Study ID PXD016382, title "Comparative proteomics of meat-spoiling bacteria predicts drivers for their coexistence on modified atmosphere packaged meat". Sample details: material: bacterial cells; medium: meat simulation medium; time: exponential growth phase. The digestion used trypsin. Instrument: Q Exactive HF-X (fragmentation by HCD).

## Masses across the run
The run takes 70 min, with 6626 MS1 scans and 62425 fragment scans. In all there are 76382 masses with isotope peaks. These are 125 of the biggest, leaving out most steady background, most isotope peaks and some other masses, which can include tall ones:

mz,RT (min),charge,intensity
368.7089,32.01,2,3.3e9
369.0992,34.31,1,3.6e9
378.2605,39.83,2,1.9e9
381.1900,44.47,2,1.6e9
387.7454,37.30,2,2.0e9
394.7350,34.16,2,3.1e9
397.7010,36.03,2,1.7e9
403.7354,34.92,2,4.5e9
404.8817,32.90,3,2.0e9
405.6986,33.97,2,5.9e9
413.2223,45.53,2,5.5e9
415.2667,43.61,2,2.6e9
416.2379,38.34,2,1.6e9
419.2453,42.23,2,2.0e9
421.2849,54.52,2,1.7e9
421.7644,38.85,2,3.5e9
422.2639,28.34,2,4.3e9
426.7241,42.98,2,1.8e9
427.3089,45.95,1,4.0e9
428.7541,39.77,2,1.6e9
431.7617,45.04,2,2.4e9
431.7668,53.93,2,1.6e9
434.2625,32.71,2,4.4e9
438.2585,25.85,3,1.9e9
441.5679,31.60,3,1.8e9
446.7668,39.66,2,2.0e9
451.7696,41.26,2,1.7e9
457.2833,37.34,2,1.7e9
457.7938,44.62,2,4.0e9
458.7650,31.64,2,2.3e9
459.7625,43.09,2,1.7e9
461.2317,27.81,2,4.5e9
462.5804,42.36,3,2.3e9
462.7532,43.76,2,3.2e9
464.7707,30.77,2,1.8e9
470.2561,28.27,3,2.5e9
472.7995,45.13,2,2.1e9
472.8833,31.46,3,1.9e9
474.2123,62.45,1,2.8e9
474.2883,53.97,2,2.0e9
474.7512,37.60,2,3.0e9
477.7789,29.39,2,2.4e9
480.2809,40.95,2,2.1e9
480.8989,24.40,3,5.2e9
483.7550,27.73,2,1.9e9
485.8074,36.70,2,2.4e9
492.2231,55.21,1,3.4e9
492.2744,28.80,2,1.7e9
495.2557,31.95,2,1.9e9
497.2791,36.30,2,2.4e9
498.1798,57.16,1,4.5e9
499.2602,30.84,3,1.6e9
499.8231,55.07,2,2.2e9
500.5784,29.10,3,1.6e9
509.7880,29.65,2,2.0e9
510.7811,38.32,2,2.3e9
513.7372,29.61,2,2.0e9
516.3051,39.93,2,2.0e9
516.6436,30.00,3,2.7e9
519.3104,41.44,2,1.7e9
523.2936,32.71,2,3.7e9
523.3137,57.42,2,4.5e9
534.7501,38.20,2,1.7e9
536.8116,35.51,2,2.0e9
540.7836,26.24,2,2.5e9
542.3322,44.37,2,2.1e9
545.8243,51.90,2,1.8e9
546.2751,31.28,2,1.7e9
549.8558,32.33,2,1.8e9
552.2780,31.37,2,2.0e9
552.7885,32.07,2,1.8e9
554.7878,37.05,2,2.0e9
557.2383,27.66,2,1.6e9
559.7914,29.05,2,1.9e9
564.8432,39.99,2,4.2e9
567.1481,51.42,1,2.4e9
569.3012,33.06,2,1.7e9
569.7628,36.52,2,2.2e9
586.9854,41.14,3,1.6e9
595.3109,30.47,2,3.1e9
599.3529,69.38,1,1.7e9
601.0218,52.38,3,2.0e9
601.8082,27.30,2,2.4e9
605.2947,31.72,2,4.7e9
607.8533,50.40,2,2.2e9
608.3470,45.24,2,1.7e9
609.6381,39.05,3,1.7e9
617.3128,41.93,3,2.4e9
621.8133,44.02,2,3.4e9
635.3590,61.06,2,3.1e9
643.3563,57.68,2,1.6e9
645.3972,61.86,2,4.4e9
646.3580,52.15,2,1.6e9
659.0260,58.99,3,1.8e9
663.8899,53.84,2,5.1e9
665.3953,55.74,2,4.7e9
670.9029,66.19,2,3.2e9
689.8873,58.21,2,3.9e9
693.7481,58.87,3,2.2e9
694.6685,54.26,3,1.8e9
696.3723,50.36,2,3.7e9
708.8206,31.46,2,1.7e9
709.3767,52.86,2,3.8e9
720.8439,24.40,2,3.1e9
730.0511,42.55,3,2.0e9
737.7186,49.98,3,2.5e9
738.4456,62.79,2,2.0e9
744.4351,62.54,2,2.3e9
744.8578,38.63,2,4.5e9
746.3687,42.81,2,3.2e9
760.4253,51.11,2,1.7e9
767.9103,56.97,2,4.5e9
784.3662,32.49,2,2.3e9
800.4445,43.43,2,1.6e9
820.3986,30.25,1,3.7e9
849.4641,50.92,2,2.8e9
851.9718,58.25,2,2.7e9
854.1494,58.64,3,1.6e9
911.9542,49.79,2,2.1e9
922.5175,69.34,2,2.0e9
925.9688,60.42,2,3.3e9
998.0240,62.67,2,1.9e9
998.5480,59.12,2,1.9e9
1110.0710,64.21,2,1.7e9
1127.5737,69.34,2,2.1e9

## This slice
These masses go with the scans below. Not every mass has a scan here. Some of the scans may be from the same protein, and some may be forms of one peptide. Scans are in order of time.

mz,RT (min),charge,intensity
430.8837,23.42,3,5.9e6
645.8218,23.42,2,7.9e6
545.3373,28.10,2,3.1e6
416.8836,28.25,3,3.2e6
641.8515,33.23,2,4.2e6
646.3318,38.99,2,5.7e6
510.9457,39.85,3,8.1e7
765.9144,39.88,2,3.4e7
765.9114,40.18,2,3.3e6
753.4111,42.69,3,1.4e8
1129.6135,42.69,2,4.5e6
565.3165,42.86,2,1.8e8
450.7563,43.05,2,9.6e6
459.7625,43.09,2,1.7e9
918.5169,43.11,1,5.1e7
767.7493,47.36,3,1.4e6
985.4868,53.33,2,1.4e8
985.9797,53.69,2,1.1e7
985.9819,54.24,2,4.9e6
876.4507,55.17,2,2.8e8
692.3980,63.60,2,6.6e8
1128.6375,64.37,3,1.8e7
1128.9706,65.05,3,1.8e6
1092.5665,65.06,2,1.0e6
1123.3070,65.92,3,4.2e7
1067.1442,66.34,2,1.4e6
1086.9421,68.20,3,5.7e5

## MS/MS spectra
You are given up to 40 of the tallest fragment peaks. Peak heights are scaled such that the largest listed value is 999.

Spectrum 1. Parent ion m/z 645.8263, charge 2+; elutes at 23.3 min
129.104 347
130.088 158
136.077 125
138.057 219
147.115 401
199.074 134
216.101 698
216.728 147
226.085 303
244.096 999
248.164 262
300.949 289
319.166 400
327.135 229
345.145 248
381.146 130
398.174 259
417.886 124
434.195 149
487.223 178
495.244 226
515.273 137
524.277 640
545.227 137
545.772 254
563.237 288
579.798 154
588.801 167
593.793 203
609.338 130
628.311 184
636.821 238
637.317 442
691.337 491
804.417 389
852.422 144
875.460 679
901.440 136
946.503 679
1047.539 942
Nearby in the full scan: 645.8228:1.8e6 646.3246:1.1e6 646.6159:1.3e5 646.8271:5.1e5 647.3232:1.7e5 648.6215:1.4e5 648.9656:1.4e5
Peptide call: NETAAIKEDGDK (good)
Peak assignments:
129.104  y1-H2O
130.088  y1-NH3
147.115  y1
216.101  a2
226.085  b2-H2O
244.096  b2
319.166  y3
327.135  b3-H2O
345.145  b3
398.174  b4-H2O
434.195  y4
487.223  b5
515.273  y10-H2O^2+
524.277  y10^2+
545.227  y5-H2O
563.237  y5
579.798  y11-H2O^2+
588.801  y11^2+
636.821  precursor-H2O^2+
637.317  precursor-NH3^2+
691.337  y6
804.417  y7
875.460  y8
946.503  y9
1047.539  y10

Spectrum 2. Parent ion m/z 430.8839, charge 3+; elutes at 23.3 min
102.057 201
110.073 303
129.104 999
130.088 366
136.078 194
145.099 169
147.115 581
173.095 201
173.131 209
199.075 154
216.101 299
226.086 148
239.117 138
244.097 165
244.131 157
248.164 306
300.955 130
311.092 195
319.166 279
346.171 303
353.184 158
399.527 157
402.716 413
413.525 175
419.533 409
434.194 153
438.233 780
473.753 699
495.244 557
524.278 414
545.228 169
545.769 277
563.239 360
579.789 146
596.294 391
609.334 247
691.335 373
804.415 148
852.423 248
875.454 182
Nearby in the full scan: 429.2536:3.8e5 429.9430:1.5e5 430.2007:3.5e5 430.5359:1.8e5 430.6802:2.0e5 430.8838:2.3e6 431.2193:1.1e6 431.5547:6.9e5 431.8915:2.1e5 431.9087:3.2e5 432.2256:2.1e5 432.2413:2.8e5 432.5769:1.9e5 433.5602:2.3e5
Same neutral mass as scan 1, at another charge and at about the same time. Shared peaks include that scan's y1, y3, y4, y5, y6, y7, y8 and y10^2+.
Peptide call: NETAAIKEDGDK (firm)
Peak assignments:
102.057  Imm-E
129.104  y1-H2O
130.088  y1-NH3
145.099  internal TA-CO
147.115  y1
173.095  internal TA
216.101  a2
226.086  b2-H2O
244.097  b2
244.131  y2-H2O
319.166  y3
346.171  y6^2+
402.716  y7^2+
434.194  y4
438.233  y8^2+
473.753  y9^2+
524.278  y10^2+
545.228  y5-H2O
563.239  y5
579.789  y11-H2O^2+
691.335  y6
804.415  y7
875.454  y8

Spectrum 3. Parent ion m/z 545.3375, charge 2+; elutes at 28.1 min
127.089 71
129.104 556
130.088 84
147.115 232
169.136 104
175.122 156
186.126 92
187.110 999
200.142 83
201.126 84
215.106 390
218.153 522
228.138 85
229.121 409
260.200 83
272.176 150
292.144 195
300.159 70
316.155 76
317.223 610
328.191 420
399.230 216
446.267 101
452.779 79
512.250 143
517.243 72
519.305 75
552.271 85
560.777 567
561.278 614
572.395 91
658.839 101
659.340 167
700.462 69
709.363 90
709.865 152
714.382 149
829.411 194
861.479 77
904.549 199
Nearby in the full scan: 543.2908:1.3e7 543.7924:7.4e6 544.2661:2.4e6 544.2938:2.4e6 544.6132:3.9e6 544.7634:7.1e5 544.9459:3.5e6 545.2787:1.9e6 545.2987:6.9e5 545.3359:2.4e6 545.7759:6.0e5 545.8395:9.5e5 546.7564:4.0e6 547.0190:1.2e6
Peptide call: GKGFQGVIKR (good)
Peak assignments:
175.122  y1
186.126  b2
452.779  y8^2+
572.395  y5
700.462  y6
904.549  y8

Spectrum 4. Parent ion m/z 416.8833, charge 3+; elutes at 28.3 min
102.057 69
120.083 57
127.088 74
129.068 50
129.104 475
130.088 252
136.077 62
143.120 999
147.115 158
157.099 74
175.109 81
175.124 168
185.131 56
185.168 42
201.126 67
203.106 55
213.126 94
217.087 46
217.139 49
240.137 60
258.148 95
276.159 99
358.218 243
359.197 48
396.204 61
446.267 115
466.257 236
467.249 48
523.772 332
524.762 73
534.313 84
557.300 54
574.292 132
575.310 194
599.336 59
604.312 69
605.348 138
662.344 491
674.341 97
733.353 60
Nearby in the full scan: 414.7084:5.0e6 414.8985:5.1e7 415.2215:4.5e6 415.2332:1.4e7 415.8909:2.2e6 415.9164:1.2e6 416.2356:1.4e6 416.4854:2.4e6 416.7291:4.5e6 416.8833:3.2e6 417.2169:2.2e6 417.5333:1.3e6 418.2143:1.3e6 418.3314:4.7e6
Peptide call: unknown

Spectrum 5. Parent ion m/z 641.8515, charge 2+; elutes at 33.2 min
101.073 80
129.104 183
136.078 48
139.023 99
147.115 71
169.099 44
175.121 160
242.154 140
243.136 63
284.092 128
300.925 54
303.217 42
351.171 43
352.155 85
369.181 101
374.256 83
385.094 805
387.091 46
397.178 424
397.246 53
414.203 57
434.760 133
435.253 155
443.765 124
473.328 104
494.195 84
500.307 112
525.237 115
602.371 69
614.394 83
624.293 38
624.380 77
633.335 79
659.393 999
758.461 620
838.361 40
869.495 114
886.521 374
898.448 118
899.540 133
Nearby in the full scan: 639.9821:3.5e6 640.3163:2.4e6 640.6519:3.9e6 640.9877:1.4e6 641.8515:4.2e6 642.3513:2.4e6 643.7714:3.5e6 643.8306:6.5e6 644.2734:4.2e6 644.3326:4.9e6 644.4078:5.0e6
Peptide call: none found

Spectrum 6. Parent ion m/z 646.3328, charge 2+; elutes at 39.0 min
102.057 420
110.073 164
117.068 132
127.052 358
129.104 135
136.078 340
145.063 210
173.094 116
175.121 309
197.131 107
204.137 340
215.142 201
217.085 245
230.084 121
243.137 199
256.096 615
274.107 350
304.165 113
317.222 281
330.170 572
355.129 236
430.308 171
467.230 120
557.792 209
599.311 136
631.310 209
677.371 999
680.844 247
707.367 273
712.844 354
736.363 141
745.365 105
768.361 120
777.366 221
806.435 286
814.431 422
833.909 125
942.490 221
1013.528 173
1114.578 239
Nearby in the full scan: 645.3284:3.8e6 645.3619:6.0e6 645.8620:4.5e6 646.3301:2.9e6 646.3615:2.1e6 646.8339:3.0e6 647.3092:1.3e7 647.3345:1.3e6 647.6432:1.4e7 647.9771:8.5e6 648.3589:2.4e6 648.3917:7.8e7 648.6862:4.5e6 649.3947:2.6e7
Peptide call: EAGDIVDVTGTSK (tentative)
Peak assignments:
102.057  a1
173.094  a2
355.129  b4-H2O
707.367  y7
806.435  y8

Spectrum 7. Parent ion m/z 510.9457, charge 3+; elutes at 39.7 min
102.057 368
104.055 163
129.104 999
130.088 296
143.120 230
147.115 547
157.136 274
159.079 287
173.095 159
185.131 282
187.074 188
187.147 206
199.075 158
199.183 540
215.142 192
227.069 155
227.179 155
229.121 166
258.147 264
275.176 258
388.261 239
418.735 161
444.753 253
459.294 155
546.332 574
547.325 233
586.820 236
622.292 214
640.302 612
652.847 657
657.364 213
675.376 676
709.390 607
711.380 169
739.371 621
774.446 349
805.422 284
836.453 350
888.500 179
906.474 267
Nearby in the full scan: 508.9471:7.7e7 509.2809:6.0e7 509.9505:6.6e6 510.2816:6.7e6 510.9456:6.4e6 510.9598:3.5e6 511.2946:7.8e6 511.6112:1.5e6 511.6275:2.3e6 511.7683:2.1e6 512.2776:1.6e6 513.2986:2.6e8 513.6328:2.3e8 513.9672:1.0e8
Peptide call: EDGDKIVVESALQK (firm)
Peak assignments:
102.057  a1
129.104  y1-H2O
130.088  y1-NH3
147.115  y1
157.136  internal AL-CO
159.079  internal SA
185.131  internal AL
227.069  b2-H2O
229.121  internal VE
258.147  y2-NH3
275.176  y2
388.261  y3
459.294  y4
546.332  y5
640.302  b6-H2O
657.364  y6-H2O
675.376  y6
739.371  b7-H2O
774.446  y7

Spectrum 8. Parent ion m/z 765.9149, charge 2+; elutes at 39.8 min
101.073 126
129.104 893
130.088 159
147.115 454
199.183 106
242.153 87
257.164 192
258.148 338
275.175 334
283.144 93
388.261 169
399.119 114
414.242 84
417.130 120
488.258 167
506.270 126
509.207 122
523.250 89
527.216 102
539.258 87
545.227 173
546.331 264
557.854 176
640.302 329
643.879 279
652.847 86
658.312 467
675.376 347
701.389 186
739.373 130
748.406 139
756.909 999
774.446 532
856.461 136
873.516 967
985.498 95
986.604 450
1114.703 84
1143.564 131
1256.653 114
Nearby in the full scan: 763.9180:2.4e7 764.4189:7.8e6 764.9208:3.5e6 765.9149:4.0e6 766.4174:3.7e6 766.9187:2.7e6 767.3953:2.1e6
The same neutral mass as scan 7, at another charge and at about the same time. Recurring here: scan 7's y1, y2, y3, y5, y6 and y7.
Peptide call: EDGDKIVVESALQK (firm)
Peak assignments:
101.073  Imm-Q
129.104  y1-H2O
130.088  y1-NH3
147.115  y1
242.153  internal LQ
257.164  y2-H2O
258.148  y2-NH3
275.175  y2
388.261  y3
399.119  b4-H2O
414.242  internal GDKI
417.130  b4
527.216  b5-H2O
545.227  b5
546.331  y5
557.854  y10^2+
640.302  b6-H2O
643.879  y12^2+
658.312  b6
675.376  y6
701.389  y13^2+
739.373  b7-H2O
756.909  precursor-H2O^2+
774.446  y7
873.516  y8
985.498  b9
986.604  y9
1114.703  y10
1143.564  b11
1256.653  b12

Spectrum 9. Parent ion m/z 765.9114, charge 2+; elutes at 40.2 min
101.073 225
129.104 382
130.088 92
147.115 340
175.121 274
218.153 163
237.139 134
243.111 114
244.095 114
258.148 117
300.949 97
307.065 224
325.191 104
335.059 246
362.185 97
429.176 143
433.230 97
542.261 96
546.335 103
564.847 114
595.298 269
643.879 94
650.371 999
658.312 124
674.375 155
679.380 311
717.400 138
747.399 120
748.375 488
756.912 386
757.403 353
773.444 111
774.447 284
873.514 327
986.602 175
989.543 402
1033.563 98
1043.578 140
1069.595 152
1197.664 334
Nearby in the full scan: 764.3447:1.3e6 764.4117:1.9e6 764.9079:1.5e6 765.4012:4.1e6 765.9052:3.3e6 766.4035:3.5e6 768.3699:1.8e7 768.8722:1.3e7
The same precursor as scan 8 and at about the same time. Recurring here: scan 8's b6, y1, y5, y7, y8, y9 and y12^2+.
Peptide call: EDGDKIVVESALQK (good)
Peak assignments:
101.073  Imm-Q
129.104  y1-H2O
130.088  y1-NH3
147.115  y1
258.148  y2-NH3
546.335  y5
643.879  y12^2+
658.312  b6
756.912  precursor-H2O^2+
757.403  precursor-NH3^2+
774.447  y7
873.514  y8
986.602  y9

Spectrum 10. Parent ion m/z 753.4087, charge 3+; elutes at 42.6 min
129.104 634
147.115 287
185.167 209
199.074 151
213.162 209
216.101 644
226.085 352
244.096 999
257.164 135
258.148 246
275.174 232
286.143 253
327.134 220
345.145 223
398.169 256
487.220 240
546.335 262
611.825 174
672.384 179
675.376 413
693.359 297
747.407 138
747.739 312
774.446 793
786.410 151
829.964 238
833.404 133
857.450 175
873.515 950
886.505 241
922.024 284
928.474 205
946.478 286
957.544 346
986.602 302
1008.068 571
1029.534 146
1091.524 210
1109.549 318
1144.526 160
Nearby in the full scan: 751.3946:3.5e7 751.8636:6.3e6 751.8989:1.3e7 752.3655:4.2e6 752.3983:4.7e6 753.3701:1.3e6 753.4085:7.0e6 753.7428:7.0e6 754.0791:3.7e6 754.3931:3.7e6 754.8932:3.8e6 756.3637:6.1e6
Relative to scan 7, the neutral mass is about 727.39 Da heavier. Shared peaks include scan 7's y1, y2, y5, y6 and y7.
Peptide call: NETAAIKEDGDKIVVESALQK (firm)
Peak assignments:
129.104  y1-H2O
147.115  y1
185.167  internal IV-CO
213.162  internal IV
216.101  a2
226.085  b2-H2O
244.096  b2
257.164  y2-H2O
258.148  y2-NH3
275.174  y2
327.134  b3-H2O
345.145  b3
398.169  b4-H2O
487.220  b5
546.335  y5
672.384  y19^3+
675.376  y6
693.359  b13^2+
747.407  precursor-H2O^3+
747.739  precursor-NH3^3+
774.446  y7
829.964  y15^2+
857.450  b8
873.515  y8
886.505  y16^2+
922.024  y17^2+
957.544  y18^2+
986.602  y9
1008.068  y19^2+
1144.526  b11

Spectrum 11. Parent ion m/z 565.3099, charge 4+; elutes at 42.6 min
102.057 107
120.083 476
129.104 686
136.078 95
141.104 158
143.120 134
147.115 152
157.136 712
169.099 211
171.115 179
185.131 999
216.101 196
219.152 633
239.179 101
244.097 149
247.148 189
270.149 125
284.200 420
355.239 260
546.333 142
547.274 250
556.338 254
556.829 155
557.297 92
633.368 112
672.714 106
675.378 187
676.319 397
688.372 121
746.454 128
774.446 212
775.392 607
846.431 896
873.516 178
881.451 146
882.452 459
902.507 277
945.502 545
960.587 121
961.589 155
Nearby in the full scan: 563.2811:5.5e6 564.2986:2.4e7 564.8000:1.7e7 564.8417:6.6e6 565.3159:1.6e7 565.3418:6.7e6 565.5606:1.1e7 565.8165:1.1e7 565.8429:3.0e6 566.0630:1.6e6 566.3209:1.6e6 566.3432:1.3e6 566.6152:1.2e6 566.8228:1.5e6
The same neutral mass as scan 10, at another charge and at about the same time. Recurring here: that scan's b2, y1, y5, y6, y7 and y8.
Peptide call: NETAAIKEDGDKIVVESALQK (good)
Peak assignments:
102.057  Imm-E
129.104  y1-H2O
147.115  y1
216.101  a2
244.097  b2
546.333  y5
675.378  y6
774.446  y7
873.516  y8
Likely co-fragmented peptide: ALVAVEGDIDK [z=2] - b2 185.131, b3 284.200, b4 355.239, y7 775.392, y8 846.431, y9 945.502

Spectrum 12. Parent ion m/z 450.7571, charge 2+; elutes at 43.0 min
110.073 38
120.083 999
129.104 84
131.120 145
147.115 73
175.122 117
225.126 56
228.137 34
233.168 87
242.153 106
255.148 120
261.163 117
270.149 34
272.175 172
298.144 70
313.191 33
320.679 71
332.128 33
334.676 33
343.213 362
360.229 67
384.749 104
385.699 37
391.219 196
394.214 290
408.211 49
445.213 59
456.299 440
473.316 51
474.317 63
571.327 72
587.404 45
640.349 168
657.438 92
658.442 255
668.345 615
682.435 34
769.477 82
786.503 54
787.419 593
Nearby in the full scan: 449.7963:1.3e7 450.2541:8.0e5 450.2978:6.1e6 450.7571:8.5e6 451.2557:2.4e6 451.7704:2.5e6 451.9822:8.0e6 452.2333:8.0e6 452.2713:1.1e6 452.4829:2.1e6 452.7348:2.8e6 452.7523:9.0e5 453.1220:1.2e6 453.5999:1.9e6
Peptide call: LFS[Dehydrated]DIAPR (good)
Peak assignments:
120.083  Imm-F
175.122  y1
233.168  a2
255.148  y2-NH3
261.163  b2
272.175  y2
298.144  internal S[Dehydrated]DI
320.679  y6^2+
332.128  internal FS[Dehydrated]D
343.213  y3
385.699  y7-NH3^2+
394.214  y7^2+
445.213  b4
456.299  y4
571.327  y5
640.349  y6
787.419  y7

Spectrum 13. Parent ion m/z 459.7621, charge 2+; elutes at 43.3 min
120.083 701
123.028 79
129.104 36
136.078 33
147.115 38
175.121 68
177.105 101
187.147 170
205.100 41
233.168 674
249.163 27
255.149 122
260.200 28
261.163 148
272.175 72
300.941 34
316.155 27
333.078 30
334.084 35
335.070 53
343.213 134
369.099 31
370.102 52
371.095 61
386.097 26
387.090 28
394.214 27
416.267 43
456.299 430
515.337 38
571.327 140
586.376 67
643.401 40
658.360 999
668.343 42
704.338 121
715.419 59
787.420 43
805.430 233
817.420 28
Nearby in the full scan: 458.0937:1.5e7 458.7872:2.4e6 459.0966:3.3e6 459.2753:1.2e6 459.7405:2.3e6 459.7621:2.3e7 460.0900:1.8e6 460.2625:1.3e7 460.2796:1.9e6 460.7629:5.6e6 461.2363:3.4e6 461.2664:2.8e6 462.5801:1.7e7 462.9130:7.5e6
Compared with scan 12, this peptide measures about 18.01 Da heavier. Shared peaks include that scan's b2, y1, y2, y3, y4 and y5. Moved by the same mass: scan 12's y6 to 658.360, y7 to 805.430.
Peptide call: LFSDIAPR (firm)
Peak assignments:
120.083  Imm-F
175.121  y1
233.168  a2
255.149  y2-NH3
261.163  b2
272.175  y2
316.155  internal SDI
343.213  y3
394.214  y7-H2O^2+
456.299  y4
571.327  y5
658.360  y6
787.420  y7-H2O
805.430  y7

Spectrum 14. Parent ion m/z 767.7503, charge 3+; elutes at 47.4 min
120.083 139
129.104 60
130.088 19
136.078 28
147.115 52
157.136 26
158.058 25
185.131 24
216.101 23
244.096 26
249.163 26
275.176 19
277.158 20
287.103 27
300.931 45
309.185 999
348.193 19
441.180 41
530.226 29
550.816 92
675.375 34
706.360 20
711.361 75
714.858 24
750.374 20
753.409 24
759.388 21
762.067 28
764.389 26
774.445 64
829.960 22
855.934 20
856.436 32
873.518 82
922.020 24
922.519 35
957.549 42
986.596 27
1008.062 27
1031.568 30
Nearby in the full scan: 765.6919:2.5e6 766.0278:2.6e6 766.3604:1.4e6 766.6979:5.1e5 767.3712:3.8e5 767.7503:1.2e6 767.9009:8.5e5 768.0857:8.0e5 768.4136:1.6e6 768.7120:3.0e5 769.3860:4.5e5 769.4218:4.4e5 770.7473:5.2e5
Compared with scan 11, the neutral mass is about 43.02 Da heavier. Recurring here: that scan's y1, y6, y7 and y8.
Peptide call: [Carbamyl]-NETAAIKEDGDKIVVESALQK (good)
Peak assignments:
129.104  y1-H2O
130.088  y1-NH3
147.115  y1
158.058  b1
275.176  y2
287.103  b2
441.180  b4-H2O
530.226  b5
675.375  y6
706.360  b13-NH3^2+
714.858  b13^2+
753.409  b7-H2O
762.067  precursor-NH3^3+
764.389  b14^2+
774.445  y7
829.960  y15^2+
873.518  y8
922.020  y17^2+
922.519  y17^2+ isotope
957.549  y18^2+
986.596  y9
1008.062  y19^2+

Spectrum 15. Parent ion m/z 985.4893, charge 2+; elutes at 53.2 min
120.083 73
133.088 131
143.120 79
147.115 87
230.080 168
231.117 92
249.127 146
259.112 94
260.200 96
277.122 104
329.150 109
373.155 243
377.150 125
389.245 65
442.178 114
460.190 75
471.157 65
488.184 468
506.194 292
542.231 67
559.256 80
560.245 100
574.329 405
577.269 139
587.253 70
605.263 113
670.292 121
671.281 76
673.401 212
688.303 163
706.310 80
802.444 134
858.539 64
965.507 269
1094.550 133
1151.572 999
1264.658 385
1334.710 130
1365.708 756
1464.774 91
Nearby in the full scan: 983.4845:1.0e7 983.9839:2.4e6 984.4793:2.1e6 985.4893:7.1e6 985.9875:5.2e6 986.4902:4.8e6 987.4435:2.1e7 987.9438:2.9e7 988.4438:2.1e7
Peptide call: EFNDVTLGEYEVGQEIK (firm)
Peak assignments:
120.083  Imm-F
147.115  y1
230.080  internal ND
249.127  a2
259.112  b2-H2O
260.200  y2
277.122  b2
329.150  internal NDV
373.155  b3-H2O
377.150  internal FND
389.245  y3
488.184  b4-H2O
506.194  b4
574.329  y5
577.269  a5
587.253  b5-H2O
605.263  b5
673.401  y6
688.303  b6-H2O
706.310  b6
802.444  y7
965.507  y8
1094.550  y9
1151.572  y10
1264.658  y11
1365.708  y12
1464.774  y13

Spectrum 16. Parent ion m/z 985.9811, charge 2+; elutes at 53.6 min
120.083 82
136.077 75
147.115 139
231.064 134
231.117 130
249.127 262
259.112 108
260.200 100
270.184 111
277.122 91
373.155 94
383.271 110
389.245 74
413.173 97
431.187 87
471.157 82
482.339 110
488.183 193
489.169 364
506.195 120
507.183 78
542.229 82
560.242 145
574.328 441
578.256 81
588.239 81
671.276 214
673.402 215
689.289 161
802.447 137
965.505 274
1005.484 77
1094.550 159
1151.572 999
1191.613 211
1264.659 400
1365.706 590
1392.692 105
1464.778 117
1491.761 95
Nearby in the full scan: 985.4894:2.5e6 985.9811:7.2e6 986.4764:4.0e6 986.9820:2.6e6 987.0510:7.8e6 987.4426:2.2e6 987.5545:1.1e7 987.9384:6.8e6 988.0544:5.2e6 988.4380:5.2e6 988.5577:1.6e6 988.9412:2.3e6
Peptide call: EFNDVTLGEYEVGQEIK picked at isotope +1 (tentative); else EFN[Deamidated]DVTLGEYEVGQEIK (speculative)
Peak assignments, assuming the first:
120.083  Imm-F
136.077  Imm-Y
147.115  y1
249.127  a2
259.112  b2-H2O
260.200  y2
277.122  b2
373.155  b3-H2O
389.245  y3
488.183  b4-H2O
489.169  b4-NH3
506.195  b4
574.328  y5
588.239  b5-NH3
673.402  y6
689.289  b6-NH3
802.447  y7
965.505  y8
1094.550  y9
1151.572  y10
1264.659  y11
1365.706  y12
1464.778  y13

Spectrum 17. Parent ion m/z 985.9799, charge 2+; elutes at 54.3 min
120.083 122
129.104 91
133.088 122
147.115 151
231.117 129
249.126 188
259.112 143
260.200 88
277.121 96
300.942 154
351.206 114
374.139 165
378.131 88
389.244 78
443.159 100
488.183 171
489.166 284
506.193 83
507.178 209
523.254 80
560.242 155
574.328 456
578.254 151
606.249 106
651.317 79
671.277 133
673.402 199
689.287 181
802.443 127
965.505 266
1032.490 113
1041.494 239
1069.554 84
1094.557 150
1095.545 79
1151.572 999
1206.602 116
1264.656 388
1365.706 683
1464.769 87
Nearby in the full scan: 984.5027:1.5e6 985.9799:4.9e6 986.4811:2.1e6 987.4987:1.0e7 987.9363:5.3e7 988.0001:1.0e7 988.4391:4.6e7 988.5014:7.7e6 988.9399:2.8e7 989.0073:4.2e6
Compared with scan 15, the neutral mass is about 0.98 Da heavier. Shared peaks include that scan's y6, y7, y8, y9, y10, y11, y12 and y13. Moved by the same mass: scan 15's b4 to 507.178, b5 to 606.249.
Peptide call: EFN[Deamidated]DVTLGEYEVGQEIK (firm)
Peak assignments:
120.083  Imm-F
129.104  y1-H2O
147.115  y1
249.126  a2
259.112  b2-H2O
260.200  y2
277.121  b2
374.139  b3-H2O
378.131  internal FN[Deamidated]D
389.244  y3
489.166  b4-H2O
507.178  b4
574.328  y5
578.254  a5
606.249  b5
673.402  y6
689.287  b6-H2O
802.443  y7
965.505  y8
1094.557  y9
1151.572  y10
1264.656  y11
1365.706  y12
1464.769  y13

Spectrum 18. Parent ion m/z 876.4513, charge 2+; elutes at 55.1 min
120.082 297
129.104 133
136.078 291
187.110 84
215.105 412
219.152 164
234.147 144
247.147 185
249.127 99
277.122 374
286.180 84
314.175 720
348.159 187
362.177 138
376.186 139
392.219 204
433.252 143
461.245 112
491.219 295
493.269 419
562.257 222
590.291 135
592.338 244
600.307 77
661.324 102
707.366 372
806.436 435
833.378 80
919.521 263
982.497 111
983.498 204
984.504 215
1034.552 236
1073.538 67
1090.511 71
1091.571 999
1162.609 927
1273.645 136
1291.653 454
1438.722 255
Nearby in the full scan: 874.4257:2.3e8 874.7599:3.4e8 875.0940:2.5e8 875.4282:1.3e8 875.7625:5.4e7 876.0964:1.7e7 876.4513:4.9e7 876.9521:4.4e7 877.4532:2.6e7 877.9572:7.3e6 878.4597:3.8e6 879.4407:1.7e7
Peptide call: VDVFEAGDIVDVTGTSK (firm)
Peak assignments:
120.082  Imm-F
129.104  y1-H2O
187.110  a2
215.105  b2
219.152  internal VF-CO
234.147  y2
247.147  internal VF
249.127  internal FE-CO
277.122  internal FE
286.180  a3
314.175  b3
348.159  internal FEA
362.177  internal DVF
392.219  y4
433.252  a4
461.245  b4
491.219  internal DVFE
493.269  y5
590.291  b5
592.338  y6
661.324  b6
707.366  y7
806.436  y8
833.378  b8
919.521  y9
1034.552  y10
1091.571  y11
1162.609  y12
1273.645  y13-H2O
1291.653  y13
1438.722  y14

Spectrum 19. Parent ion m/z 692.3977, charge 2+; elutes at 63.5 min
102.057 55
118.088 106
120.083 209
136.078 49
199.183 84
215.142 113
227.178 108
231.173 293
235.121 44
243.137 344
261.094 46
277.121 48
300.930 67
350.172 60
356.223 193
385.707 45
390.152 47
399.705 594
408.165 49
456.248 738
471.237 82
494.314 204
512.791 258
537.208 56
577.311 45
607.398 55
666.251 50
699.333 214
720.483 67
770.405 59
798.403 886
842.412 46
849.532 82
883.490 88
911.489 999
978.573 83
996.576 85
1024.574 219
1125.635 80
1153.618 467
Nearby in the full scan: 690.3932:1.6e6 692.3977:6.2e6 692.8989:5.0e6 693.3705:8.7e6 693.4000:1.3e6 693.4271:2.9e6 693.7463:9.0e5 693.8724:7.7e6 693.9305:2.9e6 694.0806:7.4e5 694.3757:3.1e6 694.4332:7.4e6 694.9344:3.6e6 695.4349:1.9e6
Peptide call: RGDAAPMVIIELV (firm)
Peak assignments:
102.057  Imm-E
118.088  y1
199.183  internal II-CO
215.142  internal IE-CO
227.178  internal II
231.173  y2
243.137  internal IE
350.172  b7^2+
356.223  internal IIE
399.705  b8^2+
456.248  b9^2+
471.237  b5
512.791  b10^2+
577.311  b11^2+
699.333  b7
770.405  a8
798.403  b8
883.490  a9
911.489  b9
996.576  a10
1024.574  b10
1153.618  b11

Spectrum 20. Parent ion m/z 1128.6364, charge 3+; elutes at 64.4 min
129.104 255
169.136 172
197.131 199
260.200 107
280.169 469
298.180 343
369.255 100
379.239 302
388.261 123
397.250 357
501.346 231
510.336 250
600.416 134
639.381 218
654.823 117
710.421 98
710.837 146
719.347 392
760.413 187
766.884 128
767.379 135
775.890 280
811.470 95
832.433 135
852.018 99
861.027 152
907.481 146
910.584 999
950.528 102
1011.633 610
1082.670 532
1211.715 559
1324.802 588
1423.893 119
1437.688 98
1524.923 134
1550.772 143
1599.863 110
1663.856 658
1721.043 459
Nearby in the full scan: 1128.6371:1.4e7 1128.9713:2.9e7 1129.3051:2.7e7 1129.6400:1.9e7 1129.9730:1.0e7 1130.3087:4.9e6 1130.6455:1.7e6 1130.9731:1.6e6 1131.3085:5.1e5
Peptide call: KVGM[Oxidation]TQVFTENGELIPVTVIEATPNVVLQLK (firm)
Peak assignments:
129.104  y1-H2O
169.136  internal PV-CO
197.131  internal PV
260.200  y2
280.169  internal PVT-H2O
298.180  internal PVT
388.261  y3
397.250  internal PVTV
501.346  y4
510.336  internal PVTVI
600.416  y5
639.381  internal PVTVIE
654.823  b12^2+
710.837  b13-NH3^2+
719.347  b13^2+
760.413  b7
766.884  b14-H2O^2+
767.379  b14-NH3^2+
775.890  b14^2+
832.433  b15^2+
852.018  y16-H2O^2+
861.027  y16^2+
907.481  b8
910.584  y8
1011.633  y9
1082.670  y10
1211.715  y11
1324.802  y12
1437.688  b13
1524.923  y14
1550.772  b14
1599.863  b15-CH4SO
1663.856  b15
1721.043  y16

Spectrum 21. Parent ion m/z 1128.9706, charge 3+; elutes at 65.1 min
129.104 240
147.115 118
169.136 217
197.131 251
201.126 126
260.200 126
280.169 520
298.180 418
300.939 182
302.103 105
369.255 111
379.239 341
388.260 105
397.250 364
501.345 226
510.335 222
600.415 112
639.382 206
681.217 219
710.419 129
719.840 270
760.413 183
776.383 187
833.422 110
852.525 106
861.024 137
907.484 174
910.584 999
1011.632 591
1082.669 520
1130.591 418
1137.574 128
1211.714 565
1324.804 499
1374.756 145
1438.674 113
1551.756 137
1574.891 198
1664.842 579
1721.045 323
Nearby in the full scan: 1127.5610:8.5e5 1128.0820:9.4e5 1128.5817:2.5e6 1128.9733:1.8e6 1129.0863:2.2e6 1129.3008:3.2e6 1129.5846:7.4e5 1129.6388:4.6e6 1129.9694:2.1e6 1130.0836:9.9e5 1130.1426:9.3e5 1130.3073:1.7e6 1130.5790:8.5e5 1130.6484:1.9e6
Against scan 20, the neutral mass is about 1.00 Da heavier. Recurring here: scan 20's y5, y8, y9, y10, y11, y12, y16 and y16^2+. Moved by the same mass, divided by the ion's charge: scan 20's b13 to 1438.674, b13^2+ to 719.840, b14 to 1551.756, b14^2+ to 776.383, b15 to 1664.842.
Peptide call: KVGM[Oxidation]TQVFTEN[Deamidated]GELIPVTVIEATPNVVLQLK (good)
Peak assignments:
129.104  y1-H2O
147.115  y1
169.136  internal PV-CO
197.131  internal PV
201.126  internal VT
260.200  y2
280.169  internal PVT-H2O
298.180  internal PVT
302.103  internal EN[Deamidated]G
388.260  y3
397.250  internal PVTV
501.345  y4
510.335  internal PVTVI
600.415  y5
639.382  internal PVTVIE
719.840  b13^2+
760.413  b7
776.383  b14^2+
861.024  y16^2+
907.484  b8
910.584  y8
1011.632  y9
1082.669  y10
1137.574  b10
1211.714  y11
1324.804  y12
1438.674  b13
1551.756  b14
1664.842  b15
1721.045  y16

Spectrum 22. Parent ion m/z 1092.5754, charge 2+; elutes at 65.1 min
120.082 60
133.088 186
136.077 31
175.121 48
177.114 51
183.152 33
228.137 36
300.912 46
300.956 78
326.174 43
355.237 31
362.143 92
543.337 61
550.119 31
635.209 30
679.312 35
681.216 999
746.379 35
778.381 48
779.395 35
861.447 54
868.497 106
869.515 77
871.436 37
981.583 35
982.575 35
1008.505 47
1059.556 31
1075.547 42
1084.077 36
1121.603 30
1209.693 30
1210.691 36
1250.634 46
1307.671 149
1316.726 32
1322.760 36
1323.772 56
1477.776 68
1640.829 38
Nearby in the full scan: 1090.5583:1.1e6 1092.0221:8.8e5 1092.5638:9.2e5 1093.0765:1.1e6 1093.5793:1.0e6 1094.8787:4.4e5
Peptide call: TLTDLYGIGPWTANYVLMR (good)
Peak assignments:
136.077  Imm-Y
175.121  y1
746.379  b7-H2O
1084.077  precursor-NH3^2+
1250.634  y10
1307.671  y11
1477.776  y13
1640.829  y14

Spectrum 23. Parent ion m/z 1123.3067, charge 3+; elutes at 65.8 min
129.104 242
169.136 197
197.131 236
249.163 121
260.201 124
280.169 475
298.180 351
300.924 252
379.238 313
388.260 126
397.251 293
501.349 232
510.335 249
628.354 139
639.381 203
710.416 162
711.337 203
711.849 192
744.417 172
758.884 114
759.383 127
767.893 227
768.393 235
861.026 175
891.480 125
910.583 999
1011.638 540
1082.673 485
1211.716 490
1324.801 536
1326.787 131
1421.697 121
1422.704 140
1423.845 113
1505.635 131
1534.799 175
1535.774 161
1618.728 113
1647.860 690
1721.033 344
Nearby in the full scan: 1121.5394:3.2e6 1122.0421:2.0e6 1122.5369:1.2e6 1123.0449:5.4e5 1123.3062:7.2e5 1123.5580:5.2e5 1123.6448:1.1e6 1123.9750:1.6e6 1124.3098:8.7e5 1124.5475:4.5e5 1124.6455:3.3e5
Against scan 20, this peptide measures about 15.99 Da lighter. The peaks in common include scan 20's y4, y8, y9, y10, y11, y12, y16 and y16^2+. Shifted by that mass, divided by the ion's charge: scan 20's b7 to 744.417, b8 to 891.480, b13 to 1421.697, b14^2+ to 767.893, b15 to 1647.860.
Peptide call: KVGMTQVFTENGELIPVTVIEATPNVVLQLK (good)
Peak assignments:
129.104  y1-H2O
169.136  internal PV-CO
197.131  internal PV
260.201  y2
280.169  internal PVT-H2O
298.180  internal PVT
388.260  y3
397.251  internal PVTV
501.349  y4
510.335  internal PVTVI
639.381  internal PVTVIE
744.417  b7
758.884  b14-H2O^2+
759.383  b14-NH3^2+
767.893  b14^2+
768.393  b14^2+ isotope
861.026  y16^2+
891.480  b8
910.583  y8
1011.638  y9
1082.673  y10
1211.716  y11
1324.801  y12
1421.697  b13
1422.704  b13 isotope
1647.860  b15
1721.033  y16

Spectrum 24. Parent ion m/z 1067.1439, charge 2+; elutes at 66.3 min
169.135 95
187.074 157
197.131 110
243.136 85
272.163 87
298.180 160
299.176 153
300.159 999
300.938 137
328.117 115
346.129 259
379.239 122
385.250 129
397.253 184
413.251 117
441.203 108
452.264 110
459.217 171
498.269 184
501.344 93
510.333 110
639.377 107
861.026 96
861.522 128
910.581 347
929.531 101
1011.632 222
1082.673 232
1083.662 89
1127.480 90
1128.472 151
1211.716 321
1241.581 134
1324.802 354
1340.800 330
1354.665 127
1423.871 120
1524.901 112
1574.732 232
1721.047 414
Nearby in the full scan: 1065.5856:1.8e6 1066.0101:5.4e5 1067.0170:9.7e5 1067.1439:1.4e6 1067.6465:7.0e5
Compared with scan 23, this peptide measures about 1234.63 Da lighter. The peaks in common include that scan's y4, y8, y9, y10, y11, y12, y16 and y16^2+. Moved by the same mass: that scan's b13 to 187.074 (b2 here).
Peptide call: GELIPVTVIEATPNVVLQLK (firm)
Peak assignments:
169.135  internal PV-CO
187.074  b2
197.131  internal PV
243.136  internal EL
272.163  a3
298.180  internal PVT
300.159  b3
501.344  y4
510.333  internal PVTVI
639.377  internal PVTVIE
861.026  y16^2+
861.522  y16^2+ isotope
910.581  y8
1011.632  y9
1082.673  y10
1211.716  y11
1324.802  y12
1423.871  y13
1721.047  y16

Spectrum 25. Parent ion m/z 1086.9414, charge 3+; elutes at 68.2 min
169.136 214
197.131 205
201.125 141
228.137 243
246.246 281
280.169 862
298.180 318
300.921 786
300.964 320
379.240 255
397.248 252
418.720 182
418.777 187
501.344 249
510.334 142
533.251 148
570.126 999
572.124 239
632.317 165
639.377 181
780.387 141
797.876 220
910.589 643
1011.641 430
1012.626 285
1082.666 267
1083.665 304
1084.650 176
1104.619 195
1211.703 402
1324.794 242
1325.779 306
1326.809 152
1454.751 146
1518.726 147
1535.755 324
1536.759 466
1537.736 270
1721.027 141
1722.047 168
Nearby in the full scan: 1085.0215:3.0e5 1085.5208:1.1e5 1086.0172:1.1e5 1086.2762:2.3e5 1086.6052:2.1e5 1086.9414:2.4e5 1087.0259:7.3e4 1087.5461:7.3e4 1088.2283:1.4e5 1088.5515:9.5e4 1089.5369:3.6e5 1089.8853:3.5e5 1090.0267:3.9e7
Peptide call: VGM[Oxidation]TQVFTENGELIPVTVIEATPNVVLQLK picked at isotope +3 (tentative)
Peak assignments:
280.169  internal PVT-H2O
298.180  internal PVT
397.248  internal PVTV
501.344  y4
510.334  internal PVTVI
533.251  b5
632.317  b6
639.377  internal PVTVIE
910.589  y8
1011.641  y9
1082.666  y10
1083.665  y10 isotope
1211.703  y11
1324.794  y12
1518.726  b14-NH3
1535.755  b14
1536.759  b14 isotope
1721.027  y16

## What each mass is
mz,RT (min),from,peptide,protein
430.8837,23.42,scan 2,NETAAIKEDGDK,rplQ
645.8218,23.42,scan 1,NETAAIKEDGDK,rplQ
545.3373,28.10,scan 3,GKGFQGVIKR,rplC
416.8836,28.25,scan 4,unknown,-
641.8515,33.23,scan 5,unknown,-
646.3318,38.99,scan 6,EAGDIVDVTGTSK (uncertain),"rplC, if the peptide is right"
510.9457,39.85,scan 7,EDGDKIVVESALQK,rplQ
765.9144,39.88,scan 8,EDGDKIVVESALQK,rplQ
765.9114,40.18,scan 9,EDGDKIVVESALQK,rplQ
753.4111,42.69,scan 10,NETAAIKEDGDKIVVESALQK,rplQ
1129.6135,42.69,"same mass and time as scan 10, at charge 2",NETAAIKEDGDKIVVESALQK,rplQ
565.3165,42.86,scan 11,NETAAIKEDGDKIVVESALQK,rplQ
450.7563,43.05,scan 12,LFS[Dehydrated]DIAPR,rplQ
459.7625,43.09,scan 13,LFSDIAPR,rplQ
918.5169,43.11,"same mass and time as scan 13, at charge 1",LFSDIAPR,rplQ
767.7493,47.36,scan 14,[Carbamyl]-NETAAIKEDGDKIVVESALQK,rplQ
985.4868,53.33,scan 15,EFNDVTLGEYEVGQEIK,rplC
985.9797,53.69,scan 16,EFNDVTLGEYEVGQEIK picked at isotope +1 (uncertain),"rplC, if the peptide is right"
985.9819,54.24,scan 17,EFN[Deamidated]DVTLGEYEVGQEIK,rplC
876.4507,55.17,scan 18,VDVFEAGDIVDVTGTSK,rplC
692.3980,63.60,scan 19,RGDAAPMVIIELV,rplQ
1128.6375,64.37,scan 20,KVGM[Oxidation]TQVFTENGELIPVTVIEATPNVVLQLK,rplC
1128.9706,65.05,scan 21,KVGM[Oxidation]TQVFTEN[Deamidated]GELIPVTVIEATPNVVLQLK,rplC
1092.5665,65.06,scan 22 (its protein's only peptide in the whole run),TLTDLYGIGPWTANYVLMR,DNA-3-methyladenine glycosylase II (A0AAW9K3D0) (rests on one peptide)
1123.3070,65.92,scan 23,KVGMTQVFTENGELIPVTVIEATPNVVLQLK,rplC
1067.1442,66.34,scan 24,GELIPVTVIEATPNVVLQLK,rplC
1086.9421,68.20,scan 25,VGM[Oxidation]TQVFTENGELIPVTVIEATPNVVLQLK picked at isotope +3 (uncertain),"rplC, if the peptide is right"

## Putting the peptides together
- Scans 1, 2, 7, 8, 9, 10, 11, 12, 13, 14 and 19: 5 peptides of Large ribosomal subunit protein bL17 (rplQ, A0AAW9KBA1). These scans cover residues 68-96 and 114-126 of its 126 residues.
- Scans 3, 15, 17, 18, 20, 21, 23 and 24: 5 peptides of Large ribosomal subunit protein uL3 (rplC, A0AAW9K4I3). These scans cover residues 9-39 and 82-125 of its 211 residues. Scans 6, 16 and 25 may belong here too.